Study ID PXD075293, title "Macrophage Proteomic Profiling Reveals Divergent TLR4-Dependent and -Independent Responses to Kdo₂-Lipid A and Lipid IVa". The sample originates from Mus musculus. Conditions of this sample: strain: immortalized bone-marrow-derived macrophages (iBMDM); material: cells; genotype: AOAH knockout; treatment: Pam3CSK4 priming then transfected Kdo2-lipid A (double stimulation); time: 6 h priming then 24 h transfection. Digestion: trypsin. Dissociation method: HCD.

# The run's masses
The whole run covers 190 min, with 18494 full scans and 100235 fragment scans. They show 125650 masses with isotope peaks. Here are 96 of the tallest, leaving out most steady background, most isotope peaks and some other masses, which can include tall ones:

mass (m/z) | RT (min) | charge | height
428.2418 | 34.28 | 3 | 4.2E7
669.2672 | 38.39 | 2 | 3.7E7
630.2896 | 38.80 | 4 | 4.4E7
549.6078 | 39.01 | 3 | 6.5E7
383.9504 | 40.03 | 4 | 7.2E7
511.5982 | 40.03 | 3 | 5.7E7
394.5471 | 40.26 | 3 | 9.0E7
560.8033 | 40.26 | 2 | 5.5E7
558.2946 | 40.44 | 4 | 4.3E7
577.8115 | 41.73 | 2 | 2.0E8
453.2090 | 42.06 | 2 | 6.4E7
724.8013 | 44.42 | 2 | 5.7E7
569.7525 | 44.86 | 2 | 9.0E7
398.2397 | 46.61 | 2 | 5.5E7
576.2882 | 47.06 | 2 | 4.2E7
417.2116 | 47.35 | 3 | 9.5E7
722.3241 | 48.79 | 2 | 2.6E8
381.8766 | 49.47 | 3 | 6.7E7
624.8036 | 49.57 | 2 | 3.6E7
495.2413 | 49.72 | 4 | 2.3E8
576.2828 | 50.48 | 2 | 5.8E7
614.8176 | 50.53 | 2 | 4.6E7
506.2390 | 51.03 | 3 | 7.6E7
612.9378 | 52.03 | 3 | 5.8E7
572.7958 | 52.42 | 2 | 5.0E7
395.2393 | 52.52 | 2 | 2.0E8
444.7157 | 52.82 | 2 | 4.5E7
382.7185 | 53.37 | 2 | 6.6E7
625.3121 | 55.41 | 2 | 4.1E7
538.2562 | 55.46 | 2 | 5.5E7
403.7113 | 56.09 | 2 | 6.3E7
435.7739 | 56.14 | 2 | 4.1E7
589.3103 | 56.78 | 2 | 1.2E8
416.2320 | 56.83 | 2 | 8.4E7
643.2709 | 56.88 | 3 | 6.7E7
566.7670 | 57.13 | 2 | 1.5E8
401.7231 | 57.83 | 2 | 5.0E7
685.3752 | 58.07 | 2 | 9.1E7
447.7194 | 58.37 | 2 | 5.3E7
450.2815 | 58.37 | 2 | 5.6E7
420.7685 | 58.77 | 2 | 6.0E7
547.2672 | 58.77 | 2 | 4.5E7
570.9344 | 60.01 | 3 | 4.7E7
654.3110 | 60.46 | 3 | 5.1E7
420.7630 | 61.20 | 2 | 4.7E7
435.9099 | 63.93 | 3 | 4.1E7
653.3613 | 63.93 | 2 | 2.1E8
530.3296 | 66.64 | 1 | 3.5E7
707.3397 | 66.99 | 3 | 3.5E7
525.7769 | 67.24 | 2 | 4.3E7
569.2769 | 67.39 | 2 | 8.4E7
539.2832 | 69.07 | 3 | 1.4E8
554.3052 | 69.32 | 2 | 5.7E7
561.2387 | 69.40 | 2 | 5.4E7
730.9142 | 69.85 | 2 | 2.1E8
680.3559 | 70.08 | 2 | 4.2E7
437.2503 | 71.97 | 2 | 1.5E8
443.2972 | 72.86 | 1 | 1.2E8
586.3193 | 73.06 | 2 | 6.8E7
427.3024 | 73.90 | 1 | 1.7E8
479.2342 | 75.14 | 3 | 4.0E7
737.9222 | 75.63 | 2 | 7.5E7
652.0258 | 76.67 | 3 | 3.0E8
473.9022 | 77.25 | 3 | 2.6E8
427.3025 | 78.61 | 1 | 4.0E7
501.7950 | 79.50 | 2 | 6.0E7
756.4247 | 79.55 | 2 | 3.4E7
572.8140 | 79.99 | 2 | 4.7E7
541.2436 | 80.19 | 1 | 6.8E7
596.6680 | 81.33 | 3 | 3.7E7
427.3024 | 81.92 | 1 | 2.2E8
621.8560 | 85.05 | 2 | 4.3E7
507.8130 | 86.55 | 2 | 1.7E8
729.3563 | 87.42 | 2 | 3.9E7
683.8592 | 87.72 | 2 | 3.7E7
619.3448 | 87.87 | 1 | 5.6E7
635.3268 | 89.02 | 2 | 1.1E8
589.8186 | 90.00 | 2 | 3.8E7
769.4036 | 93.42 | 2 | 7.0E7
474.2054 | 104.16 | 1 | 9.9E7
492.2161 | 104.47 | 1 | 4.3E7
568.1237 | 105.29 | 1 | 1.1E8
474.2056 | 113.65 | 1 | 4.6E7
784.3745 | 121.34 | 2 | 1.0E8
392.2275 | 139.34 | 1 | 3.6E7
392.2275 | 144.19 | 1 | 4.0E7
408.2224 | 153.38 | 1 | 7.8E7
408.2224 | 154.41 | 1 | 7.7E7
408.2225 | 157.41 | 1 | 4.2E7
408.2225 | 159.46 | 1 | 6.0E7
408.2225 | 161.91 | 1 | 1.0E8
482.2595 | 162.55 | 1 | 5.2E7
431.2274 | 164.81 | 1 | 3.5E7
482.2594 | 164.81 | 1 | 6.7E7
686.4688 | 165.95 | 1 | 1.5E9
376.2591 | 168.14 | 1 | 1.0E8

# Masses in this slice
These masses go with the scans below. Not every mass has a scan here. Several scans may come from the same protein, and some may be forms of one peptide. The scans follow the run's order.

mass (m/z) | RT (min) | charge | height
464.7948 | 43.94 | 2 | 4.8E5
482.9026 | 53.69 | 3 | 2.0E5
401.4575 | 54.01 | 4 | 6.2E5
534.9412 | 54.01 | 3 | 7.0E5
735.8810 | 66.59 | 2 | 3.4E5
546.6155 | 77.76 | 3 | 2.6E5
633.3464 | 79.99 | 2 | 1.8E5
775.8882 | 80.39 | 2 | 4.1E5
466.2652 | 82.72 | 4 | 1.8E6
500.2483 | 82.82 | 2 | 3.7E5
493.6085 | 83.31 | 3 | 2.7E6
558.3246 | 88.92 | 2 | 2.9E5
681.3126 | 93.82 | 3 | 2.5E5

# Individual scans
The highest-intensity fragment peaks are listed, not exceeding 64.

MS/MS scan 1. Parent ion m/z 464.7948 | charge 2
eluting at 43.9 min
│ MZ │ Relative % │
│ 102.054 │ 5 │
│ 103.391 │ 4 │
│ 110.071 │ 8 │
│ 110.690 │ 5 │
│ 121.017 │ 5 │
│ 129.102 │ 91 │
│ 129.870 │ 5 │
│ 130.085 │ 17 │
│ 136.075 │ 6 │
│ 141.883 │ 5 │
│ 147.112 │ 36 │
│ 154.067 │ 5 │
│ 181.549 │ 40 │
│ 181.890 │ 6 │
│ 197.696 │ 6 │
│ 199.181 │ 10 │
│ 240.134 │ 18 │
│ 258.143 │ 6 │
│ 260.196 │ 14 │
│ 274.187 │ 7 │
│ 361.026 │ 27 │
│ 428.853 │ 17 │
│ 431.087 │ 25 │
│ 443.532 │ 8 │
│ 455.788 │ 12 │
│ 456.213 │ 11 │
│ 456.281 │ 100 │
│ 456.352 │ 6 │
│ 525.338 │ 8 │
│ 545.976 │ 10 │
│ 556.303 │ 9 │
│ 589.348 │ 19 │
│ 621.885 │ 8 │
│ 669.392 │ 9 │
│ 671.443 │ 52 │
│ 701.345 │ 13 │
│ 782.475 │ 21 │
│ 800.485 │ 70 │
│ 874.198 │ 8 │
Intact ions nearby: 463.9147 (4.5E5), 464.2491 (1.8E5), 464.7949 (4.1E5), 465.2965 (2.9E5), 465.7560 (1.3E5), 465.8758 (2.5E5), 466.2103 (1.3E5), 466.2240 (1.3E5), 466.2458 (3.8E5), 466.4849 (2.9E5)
Best match: KEAVQLLK, probability 98%
From: Large ribosomal subunit protein uL4 (Rpl4, Q9D8E6)
Annotation: {"147.112": "y1 +K", "260.196": "y2 +L", "671.443": "y6", "800.485": "y7 +E", "258.143": "b2 +KE", "556.303": "b5 +AVQ", "669.392": "b6 +L", "782.475": "b7 +L", "129.102": "y1-H2O", "130.085": "y1-NH3", "240.134": "b2-H2O", "455.788": "p-H2O(2+)", "456.281": "p-NH3(2+)", "102.054": "immonium E"}

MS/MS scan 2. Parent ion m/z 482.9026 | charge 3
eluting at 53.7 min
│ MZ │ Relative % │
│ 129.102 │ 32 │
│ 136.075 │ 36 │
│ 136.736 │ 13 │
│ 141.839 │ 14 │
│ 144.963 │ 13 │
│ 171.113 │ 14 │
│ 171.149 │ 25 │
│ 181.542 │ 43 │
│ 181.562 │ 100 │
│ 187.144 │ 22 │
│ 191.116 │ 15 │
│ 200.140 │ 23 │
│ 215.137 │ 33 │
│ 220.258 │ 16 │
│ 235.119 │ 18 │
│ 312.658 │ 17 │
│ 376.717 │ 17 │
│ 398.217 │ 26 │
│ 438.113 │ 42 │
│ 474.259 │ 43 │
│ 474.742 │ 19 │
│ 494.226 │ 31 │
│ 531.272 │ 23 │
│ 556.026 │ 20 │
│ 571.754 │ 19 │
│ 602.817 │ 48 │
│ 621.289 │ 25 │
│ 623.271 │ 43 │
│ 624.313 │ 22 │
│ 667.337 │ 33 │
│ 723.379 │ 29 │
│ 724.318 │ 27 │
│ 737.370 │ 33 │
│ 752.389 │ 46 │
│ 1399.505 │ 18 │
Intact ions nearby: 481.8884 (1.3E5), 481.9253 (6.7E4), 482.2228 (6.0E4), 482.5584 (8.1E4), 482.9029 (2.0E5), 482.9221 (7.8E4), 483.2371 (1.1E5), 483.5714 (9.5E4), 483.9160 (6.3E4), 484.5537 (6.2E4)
Best match: FLHPEVTEAM[+15.9949]EK, probability 90%
From: Ubiquitin-like protein 4A (Ubl4a, P21126)
Annotation: {"494.226": "y4", "623.271": "y5 +E", "724.318": "y6 +T", "398.217": "b3 +FLH", "624.313": "b5 +PE", "312.658": "b5(2+)", "723.379": "b6 +V", "129.102": "y1-H2O"}

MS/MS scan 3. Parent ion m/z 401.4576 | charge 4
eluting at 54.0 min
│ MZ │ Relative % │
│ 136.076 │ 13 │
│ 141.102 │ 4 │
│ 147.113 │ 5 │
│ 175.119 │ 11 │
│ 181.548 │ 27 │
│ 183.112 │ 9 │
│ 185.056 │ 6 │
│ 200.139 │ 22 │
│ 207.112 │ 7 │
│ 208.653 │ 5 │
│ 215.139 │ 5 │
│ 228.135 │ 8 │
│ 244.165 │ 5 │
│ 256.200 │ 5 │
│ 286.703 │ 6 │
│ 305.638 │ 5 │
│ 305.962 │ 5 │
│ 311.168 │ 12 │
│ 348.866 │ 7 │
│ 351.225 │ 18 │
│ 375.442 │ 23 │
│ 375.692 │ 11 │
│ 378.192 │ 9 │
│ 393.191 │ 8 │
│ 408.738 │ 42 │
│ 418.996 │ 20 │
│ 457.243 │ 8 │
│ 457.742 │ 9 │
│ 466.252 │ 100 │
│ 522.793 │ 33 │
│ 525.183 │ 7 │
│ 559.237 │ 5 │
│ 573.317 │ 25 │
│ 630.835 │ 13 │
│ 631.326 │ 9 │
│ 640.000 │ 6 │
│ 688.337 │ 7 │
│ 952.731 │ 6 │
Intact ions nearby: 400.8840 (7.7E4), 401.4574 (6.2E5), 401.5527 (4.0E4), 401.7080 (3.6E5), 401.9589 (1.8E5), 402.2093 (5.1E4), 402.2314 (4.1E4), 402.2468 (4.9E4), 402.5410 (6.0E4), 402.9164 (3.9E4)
Best match: NLDDTIDDEKLRR, probability 99%
From: Polyadenylate-binding protein (Pabpc4, Q6PHQ9)
Annotation: {"175.119": "y1 +R", "286.703": "y4(2+) +KLR", "351.225": "y5(2+) +E", "408.738": "y6(2+) +D", "466.252": "y7(2+) +D", "311.168": "y7(3+)", "522.793": "y8(2+) +I", "348.866": "y8(3+)", "573.317": "y9(2+) +T", "630.835": "y10(2+) +D", "688.337": "y11(2+) +D", "228.135": "b2 +NL", "559.237": "b5 +DDT", "457.243": "y7-H2O(2+)", "457.742": "y7-NH3(2+)", "200.139": "a2", "215.139": "int. TI"}

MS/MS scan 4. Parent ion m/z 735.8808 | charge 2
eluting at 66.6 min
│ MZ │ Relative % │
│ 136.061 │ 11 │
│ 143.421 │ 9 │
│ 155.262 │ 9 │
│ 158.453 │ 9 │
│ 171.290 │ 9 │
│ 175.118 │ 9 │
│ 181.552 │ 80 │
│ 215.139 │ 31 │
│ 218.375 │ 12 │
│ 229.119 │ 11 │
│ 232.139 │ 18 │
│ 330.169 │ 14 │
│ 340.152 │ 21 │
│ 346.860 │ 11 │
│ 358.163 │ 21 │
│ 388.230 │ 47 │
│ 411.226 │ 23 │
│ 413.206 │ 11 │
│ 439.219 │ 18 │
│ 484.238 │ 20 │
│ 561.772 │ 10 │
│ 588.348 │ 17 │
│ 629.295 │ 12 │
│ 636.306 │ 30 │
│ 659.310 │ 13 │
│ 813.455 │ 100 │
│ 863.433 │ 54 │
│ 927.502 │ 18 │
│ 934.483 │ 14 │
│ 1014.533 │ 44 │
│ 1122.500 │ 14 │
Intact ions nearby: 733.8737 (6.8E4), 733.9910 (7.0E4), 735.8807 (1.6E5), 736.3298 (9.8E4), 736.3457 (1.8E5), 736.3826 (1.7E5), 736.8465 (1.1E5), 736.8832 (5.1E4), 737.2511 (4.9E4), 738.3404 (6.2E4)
Best match: EIDVSNPQTVGVGR, probability 99%
From: Sorting nexin-3 (Snx3, O70492)
Annotation: {"175.118": "y1 +R", "232.139": "y2 +G", "388.230": "y4 +GV", "588.348": "y6 +TV", "813.455": "y8 +PQ", "927.502": "y9 +N", "1014.533": "y10 +S", "358.163": "b3 +EID", "340.152": "b3-H2O", "439.219": "b4-H2O", "215.139": "a2", "330.169": "a3", "229.119": "int. ID"}

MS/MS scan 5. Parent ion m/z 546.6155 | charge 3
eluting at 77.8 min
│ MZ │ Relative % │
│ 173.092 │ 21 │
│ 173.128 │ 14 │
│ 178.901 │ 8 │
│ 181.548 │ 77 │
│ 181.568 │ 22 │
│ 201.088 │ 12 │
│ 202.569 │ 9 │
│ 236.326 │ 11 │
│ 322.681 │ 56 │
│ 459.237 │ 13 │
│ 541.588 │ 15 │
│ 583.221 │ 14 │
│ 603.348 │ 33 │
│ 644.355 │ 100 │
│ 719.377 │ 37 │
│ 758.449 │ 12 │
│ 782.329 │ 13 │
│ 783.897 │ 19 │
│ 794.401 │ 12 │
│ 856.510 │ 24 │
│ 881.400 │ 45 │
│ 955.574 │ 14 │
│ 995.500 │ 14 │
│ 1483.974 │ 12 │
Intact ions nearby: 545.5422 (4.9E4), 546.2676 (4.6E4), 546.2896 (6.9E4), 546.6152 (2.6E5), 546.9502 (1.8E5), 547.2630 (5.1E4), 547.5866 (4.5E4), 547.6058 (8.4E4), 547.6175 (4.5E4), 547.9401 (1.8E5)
Best match: AEDTEHVVIPVC[+57.0215]LR, probability 90%
From: Ubiquitin carboxyl-terminal hydrolase 15 (Usp15, Q8R5H1)
Annotation: {"644.355": "y5", "322.681": "y5(2+)", "856.510": "y7 +VI", "955.574": "y8 +V", "719.377": "y12(2+)", "783.897": "y13(2+) +E", "201.088": "b2 +AE", "782.329": "b7", "881.400": "b8 +V", "173.092": "a2"}

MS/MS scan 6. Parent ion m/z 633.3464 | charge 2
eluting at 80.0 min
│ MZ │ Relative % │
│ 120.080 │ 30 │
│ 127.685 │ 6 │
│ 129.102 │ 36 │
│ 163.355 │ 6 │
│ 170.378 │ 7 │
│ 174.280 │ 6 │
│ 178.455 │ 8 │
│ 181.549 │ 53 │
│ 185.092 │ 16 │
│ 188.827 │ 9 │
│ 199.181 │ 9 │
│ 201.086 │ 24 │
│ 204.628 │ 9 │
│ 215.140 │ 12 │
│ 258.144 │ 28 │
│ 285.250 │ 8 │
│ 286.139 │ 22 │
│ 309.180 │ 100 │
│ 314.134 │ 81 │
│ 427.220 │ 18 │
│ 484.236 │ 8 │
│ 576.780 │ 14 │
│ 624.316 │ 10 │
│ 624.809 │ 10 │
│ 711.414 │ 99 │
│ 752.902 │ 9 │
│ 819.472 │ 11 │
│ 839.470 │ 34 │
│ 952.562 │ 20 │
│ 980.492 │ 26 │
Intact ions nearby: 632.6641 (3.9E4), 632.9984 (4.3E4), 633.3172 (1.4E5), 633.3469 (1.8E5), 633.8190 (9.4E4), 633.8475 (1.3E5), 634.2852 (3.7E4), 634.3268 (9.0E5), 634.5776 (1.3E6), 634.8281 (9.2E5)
Best match: [+42.0106]-AAEIQPQPLTR, probability 90%
From: WD repeat and FYVE domain-containing protein 2 (Wdfy2, Q8BUB4)
Annotation: {"711.414": "y6", "839.470": "y7 +Q", "952.562": "y8 +I", "185.092": "b2 +[+42.0106]-AA", "314.134": "b3 +E", "427.220": "b4 +I", "286.139": "a3"}

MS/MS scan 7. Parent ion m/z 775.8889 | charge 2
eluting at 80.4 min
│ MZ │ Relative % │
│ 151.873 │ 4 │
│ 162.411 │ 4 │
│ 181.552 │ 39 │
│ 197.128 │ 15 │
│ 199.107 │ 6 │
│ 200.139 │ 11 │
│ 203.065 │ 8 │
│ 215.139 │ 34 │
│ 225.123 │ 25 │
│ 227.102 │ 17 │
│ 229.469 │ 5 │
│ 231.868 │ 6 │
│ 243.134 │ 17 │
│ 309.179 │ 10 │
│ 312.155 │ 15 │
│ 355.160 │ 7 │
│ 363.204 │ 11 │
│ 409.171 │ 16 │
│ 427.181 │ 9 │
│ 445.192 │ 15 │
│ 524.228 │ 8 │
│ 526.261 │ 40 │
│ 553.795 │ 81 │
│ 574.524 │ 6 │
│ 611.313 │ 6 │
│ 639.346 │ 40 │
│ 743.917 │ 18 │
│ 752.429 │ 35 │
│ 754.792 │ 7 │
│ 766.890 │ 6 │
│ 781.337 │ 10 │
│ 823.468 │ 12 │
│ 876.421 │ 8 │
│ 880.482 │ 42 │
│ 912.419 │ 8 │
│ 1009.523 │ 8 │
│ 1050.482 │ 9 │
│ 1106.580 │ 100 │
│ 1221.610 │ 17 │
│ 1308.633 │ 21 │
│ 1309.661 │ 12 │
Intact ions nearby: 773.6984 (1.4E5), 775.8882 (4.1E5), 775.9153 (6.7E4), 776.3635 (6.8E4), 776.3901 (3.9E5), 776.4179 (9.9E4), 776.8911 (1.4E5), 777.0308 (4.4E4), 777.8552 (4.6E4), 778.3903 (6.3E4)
Best match: ELSDPEGAIIYTSR, probability 99%
From: Phosphoribosylformylglycinamidine synthase (Pfas, Q5SUR0)
Annotation: {"363.204": "y3 +TSR", "526.261": "y4 +Y", "639.346": "y5 +I", "752.429": "y6 +I", "823.468": "y7 +A", "880.482": "y8 +G", "1009.523": "y9 +E", "1106.580": "y10 +P", "553.795": "y10(2+)", "1221.610": "y11 +D", "611.313": "y11(2+)", "1308.633": "y12 +S", "243.134": "b2 +EL", "445.192": "b4 +SD", "912.419": "b9", "225.123": "b2-H2O", "312.155": "b3-H2O", "427.181": "b4-H2O", "524.228": "b5-H2O", "781.337": "b8-H2O", "215.139": "a2", "766.890": "p-H2O(2+)", "199.107": "int. PE-CO", "203.065": "int. SD", "227.102": "int. PE", "355.160": "int. PEGA"}

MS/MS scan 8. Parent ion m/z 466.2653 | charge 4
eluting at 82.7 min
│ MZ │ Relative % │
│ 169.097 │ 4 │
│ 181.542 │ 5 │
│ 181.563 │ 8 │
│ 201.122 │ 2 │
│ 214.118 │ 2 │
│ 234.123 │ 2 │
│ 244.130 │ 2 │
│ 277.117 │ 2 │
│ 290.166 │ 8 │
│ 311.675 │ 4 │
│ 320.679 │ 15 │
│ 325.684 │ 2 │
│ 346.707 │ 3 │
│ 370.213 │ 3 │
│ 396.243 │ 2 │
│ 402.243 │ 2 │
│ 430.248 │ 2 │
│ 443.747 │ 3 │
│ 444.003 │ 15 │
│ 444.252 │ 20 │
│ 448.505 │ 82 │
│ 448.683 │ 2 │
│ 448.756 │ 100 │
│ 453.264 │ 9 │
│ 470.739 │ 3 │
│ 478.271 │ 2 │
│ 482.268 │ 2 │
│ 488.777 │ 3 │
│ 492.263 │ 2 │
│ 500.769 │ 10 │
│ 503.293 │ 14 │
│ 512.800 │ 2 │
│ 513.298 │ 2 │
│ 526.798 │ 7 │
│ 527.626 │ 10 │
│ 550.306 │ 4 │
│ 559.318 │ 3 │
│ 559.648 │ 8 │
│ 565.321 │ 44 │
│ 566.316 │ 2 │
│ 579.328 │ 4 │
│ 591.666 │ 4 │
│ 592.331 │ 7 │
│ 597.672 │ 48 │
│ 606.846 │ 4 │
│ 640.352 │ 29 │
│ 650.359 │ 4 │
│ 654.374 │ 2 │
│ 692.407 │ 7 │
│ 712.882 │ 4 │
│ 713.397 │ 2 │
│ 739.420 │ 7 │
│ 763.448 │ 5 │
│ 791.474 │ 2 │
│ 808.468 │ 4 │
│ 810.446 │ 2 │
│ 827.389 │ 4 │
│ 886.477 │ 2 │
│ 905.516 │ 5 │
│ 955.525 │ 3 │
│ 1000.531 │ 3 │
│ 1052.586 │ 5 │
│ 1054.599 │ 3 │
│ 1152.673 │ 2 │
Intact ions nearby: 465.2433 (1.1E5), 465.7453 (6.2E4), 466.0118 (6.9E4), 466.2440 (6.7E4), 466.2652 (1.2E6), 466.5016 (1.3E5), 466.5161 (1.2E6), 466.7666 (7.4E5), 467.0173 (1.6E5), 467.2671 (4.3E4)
Best match: APIRPDIVNFVHTNLR, probability 99%
From: Large ribosomal subunit protein uL4 (Rpl4, Q9D8E6)
Annotation: {"402.243": "y3 +NLR", "503.293": "y4 +T", "640.352": "y5 +H", "320.679": "y5(2+)", "739.420": "y6 +V", "370.213": "y6(2+)", "443.747": "y7(2+) +F", "1000.531": "y8 +N", "500.769": "y8(2+)", "550.306": "y9(2+) +V", "606.846": "y10(2+) +I", "712.882": "y12(2+) +PD", "527.626": "y13(3+) +R", "565.321": "y14(3+) +I", "597.672": "y15(3+) +P", "448.505": "y15(4+)", "169.097": "b2 +AP", "650.359": "b6", "325.684": "b6(2+)", "763.448": "b7 +I", "488.777": "b9(2+) +VN", "311.675": "y5-H2O(2+)", "482.268": "int. IRPD", "579.328": "int. PIRPD", "692.407": "int. PIRPDI", "448.756": "y15(4+) M+1"}

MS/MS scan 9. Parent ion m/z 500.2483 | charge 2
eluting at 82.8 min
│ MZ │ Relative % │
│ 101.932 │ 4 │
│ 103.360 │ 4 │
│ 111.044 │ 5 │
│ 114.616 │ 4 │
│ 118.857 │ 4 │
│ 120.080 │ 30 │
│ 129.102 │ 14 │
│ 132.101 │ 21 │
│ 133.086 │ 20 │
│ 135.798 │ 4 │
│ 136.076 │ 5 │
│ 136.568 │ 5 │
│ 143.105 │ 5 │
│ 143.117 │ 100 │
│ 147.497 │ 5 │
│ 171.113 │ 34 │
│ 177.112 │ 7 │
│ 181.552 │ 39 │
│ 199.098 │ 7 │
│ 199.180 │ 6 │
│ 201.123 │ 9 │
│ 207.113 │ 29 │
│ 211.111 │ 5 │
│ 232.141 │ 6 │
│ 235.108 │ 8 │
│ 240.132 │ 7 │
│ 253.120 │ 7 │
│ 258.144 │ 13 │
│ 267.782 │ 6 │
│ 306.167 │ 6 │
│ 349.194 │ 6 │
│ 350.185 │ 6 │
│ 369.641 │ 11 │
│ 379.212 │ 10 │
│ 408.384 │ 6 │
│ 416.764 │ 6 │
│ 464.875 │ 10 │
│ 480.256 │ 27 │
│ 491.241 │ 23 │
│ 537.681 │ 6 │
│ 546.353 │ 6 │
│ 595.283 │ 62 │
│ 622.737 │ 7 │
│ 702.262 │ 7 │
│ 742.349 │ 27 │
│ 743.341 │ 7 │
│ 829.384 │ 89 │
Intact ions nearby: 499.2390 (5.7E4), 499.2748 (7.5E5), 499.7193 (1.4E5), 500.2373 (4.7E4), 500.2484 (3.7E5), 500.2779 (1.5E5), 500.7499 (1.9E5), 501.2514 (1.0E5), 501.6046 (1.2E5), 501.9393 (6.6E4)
Best match: GISFDTFGR, probability 99%
From: Methionine--tRNA ligase, cytoplasmic (Mars1, Q68FL6)
Annotation: {"232.141": "y2 +GR", "379.212": "y3 +F", "480.256": "y4 +T", "595.283": "y5 +D", "742.349": "y6 +F", "829.384": "y7 +S", "171.113": "b2 +GI", "258.144": "b3 +S", "240.132": "b3-H2O", "143.117": "a2", "491.241": "p-H2O(2+)", "201.123": "int. IS", "207.113": "int. SF-CO", "235.108": "int. SF", "120.080": "immonium F"}

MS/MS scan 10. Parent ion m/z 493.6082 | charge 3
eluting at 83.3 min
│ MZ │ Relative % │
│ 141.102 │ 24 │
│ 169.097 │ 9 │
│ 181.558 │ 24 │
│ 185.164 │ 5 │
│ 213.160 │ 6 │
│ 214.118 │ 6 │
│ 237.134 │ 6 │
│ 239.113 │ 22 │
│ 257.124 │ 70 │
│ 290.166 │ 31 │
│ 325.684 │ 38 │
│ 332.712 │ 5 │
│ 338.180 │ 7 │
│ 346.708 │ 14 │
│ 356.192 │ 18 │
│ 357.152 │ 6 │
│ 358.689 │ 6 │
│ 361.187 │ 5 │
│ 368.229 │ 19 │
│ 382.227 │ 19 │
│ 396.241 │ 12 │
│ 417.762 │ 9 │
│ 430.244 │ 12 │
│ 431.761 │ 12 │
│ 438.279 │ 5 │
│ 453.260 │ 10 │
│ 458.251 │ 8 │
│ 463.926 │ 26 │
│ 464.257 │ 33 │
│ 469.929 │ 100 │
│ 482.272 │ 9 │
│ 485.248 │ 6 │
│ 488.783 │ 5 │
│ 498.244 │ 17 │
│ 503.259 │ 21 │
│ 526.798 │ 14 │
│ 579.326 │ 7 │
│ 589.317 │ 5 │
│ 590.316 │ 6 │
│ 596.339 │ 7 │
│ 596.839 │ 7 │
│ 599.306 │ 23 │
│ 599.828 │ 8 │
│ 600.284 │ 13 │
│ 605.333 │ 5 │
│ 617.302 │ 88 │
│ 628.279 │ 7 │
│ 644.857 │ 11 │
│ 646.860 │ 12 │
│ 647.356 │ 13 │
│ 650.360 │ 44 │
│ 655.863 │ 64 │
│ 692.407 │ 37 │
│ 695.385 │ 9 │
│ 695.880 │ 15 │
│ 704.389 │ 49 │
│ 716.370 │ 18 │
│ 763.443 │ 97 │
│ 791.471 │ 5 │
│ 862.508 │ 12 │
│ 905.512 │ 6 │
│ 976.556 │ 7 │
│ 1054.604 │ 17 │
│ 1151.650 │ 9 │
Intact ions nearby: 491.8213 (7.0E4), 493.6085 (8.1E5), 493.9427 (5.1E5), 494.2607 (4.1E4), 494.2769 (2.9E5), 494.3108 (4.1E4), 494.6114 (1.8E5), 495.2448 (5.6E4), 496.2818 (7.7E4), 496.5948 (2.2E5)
Against scan 8, this peptide measures about 383.23 Da lighter. Shared peaks include that scan's b2, b6, b6(2+), b7 and b9(2+). Moved by the same mass, divided by the ion's charge: that scan's y5 to 257.124 (y2 here), y6 to 356.192 (y3 here), y8 to 617.302 (y5 here), y9(2+) to 358.689 (y6(2+) here), y15(3+) to 469.929 (y12(3+) here).
Best match: APIRPDIVNFVHT, probability 99%
From: Large ribosomal subunit protein uL4 (Rpl4, Q9D8E6)
Annotation: {"257.124": "y2 +HT", "356.192": "y3 +V", "503.259": "y4 +F", "617.302": "y5 +N", "716.370": "y6 +V", "358.689": "y6(2+)", "655.863": "y11(2+)", "704.389": "y12(2+) +P", "469.929": "y12(3+)", "169.097": "b2 +AP", "438.279": "b4 +IR", "650.360": "b6 +PD", "325.684": "b6(2+)", "763.443": "b7 +I", "382.227": "b7(2+)", "862.508": "b8 +V", "431.761": "b8(2+)", "976.556": "b9 +N", "488.783": "b9(2+)", "239.113": "y2-H2O", "338.180": "y3-H2O", "485.248": "y4-H2O", "590.316": "y10-H2O(2+)", "646.860": "y11-H2O(2+)", "695.385": "y12-H2O(2+)", "695.880": "y12-NH3(2+)", "141.102": "a2", "185.164": "int. IV-CO", "213.160": "int. IV", "214.118": "int. VN", "237.134": "int. VH", "361.187": "int. VNF", "482.272": "int. IRPD", "498.244": "int. NFVH", "579.326": "int. PIRPD", "692.407": "int. PIRPDI", "647.356": "y11-H2O(2+) M+1"}

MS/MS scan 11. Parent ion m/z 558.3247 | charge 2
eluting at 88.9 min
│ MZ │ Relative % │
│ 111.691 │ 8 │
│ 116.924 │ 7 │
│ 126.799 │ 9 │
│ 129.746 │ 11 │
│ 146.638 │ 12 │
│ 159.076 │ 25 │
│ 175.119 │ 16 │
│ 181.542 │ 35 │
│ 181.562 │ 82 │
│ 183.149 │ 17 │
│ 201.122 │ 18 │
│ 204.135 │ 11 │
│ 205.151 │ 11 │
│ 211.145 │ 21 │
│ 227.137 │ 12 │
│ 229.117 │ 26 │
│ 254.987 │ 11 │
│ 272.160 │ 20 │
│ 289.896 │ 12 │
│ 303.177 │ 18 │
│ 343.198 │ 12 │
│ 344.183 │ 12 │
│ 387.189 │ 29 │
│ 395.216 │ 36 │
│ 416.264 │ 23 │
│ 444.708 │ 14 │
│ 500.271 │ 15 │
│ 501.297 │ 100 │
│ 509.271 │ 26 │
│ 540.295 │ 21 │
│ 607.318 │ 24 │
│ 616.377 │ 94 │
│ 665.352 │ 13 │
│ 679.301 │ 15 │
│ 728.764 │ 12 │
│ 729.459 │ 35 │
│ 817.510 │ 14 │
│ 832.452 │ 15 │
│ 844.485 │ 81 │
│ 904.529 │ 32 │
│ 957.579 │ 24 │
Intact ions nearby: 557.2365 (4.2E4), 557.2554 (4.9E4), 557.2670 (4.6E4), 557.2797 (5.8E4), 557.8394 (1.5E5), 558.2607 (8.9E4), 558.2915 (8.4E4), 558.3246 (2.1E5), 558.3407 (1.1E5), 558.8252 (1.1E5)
Best match: SAIDISILQR, probability 99%
From: Engulfment and cell motility protein 1 (Elmo1, Q8BPU7)
Annotation: {"175.119": "y1 +R", "303.177": "y2 +Q", "416.264": "y3 +L", "616.377": "y5 +SI", "729.459": "y6 +I", "844.485": "y7 +D", "957.579": "y8 +I", "159.076": "b2 +SA", "272.160": "b3 +I", "387.189": "b4 +D", "500.271": "b5 +I"}

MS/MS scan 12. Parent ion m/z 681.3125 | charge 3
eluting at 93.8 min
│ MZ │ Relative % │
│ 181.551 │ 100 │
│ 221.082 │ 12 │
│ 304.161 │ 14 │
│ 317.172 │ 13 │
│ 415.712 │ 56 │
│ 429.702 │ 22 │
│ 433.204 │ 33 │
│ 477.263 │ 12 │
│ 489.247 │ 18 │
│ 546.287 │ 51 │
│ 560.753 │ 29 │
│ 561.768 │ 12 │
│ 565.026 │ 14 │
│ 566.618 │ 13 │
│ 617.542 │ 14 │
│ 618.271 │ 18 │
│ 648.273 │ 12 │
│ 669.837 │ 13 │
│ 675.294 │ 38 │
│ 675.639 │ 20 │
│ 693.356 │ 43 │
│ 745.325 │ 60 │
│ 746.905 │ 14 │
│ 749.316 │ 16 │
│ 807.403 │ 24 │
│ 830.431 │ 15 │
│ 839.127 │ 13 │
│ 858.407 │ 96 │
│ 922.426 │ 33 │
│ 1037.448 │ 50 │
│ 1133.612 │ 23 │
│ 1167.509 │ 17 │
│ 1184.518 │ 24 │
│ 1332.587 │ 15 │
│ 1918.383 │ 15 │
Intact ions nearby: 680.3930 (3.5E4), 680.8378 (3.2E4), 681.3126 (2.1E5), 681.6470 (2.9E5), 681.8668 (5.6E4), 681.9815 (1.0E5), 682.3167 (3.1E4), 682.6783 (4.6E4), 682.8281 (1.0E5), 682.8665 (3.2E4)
Best match: PFRGDDGIFDDNFIEER, probability 99%
From: Sorting nexin-3 (Snx3, O70492)
Annotation: {"304.161": "y2 +ER", "433.204": "y3 +E", "546.287": "y4 +I", "693.356": "y5 +F", "807.403": "y6 +N", "922.426": "y7 +D", "1037.448": "y8 +D", "1184.518": "y9 +F", "745.325": "b7", "858.407": "b8 +I", "429.702": "b8(2+)", "560.753": "b10(2+) +FD", "618.271": "b11(2+) +D", "675.294": "b12(2+) +N", "675.639": "p-NH3(3+)"}

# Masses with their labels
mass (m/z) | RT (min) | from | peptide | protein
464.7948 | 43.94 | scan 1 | KEAVQLLK | Rpl4
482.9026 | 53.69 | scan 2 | FLHPEVTEAM[+15.9949]EK | Ubl4a
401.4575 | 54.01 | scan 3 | NLDDTIDDEKLRR | Pabpc4
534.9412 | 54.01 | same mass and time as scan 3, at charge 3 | NLDDTIDDEKLRR | Pabpc4
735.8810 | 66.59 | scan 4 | EIDVSNPQTVGVGR | Snx3
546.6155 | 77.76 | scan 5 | AEDTEHVVIPVC[+57.0215]LR | Usp15
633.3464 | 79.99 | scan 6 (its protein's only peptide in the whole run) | [+42.0106]-AAEIQPQPLTR | Wdfy2 (rests on one peptide)
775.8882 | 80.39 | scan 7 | ELSDPEGAIIYTSR | Pfas
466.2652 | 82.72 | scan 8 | APIRPDIVNFVHTNLR | Rpl4
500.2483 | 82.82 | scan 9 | GISFDTFGR | Mars1
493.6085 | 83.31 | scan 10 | APIRPDIVNFVHT | Rpl4
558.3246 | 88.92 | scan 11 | SAIDISILQR | Elmo1
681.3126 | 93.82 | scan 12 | PFRGDDGIFDDNFIEER | Snx3

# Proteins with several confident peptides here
- Scans 1, 8 and 10: 3 peptides of Large ribosomal subunit protein uL4 (Rpl4, Q9D8E6). These scans cover residues 30-45 and 165-172 of its 419 residues.
- Scans 4 and 12: 2 peptides of Sorting nexin-3 (Snx3, O70492). These scans cover residues 30-43 and 102-118 of its 162 residues.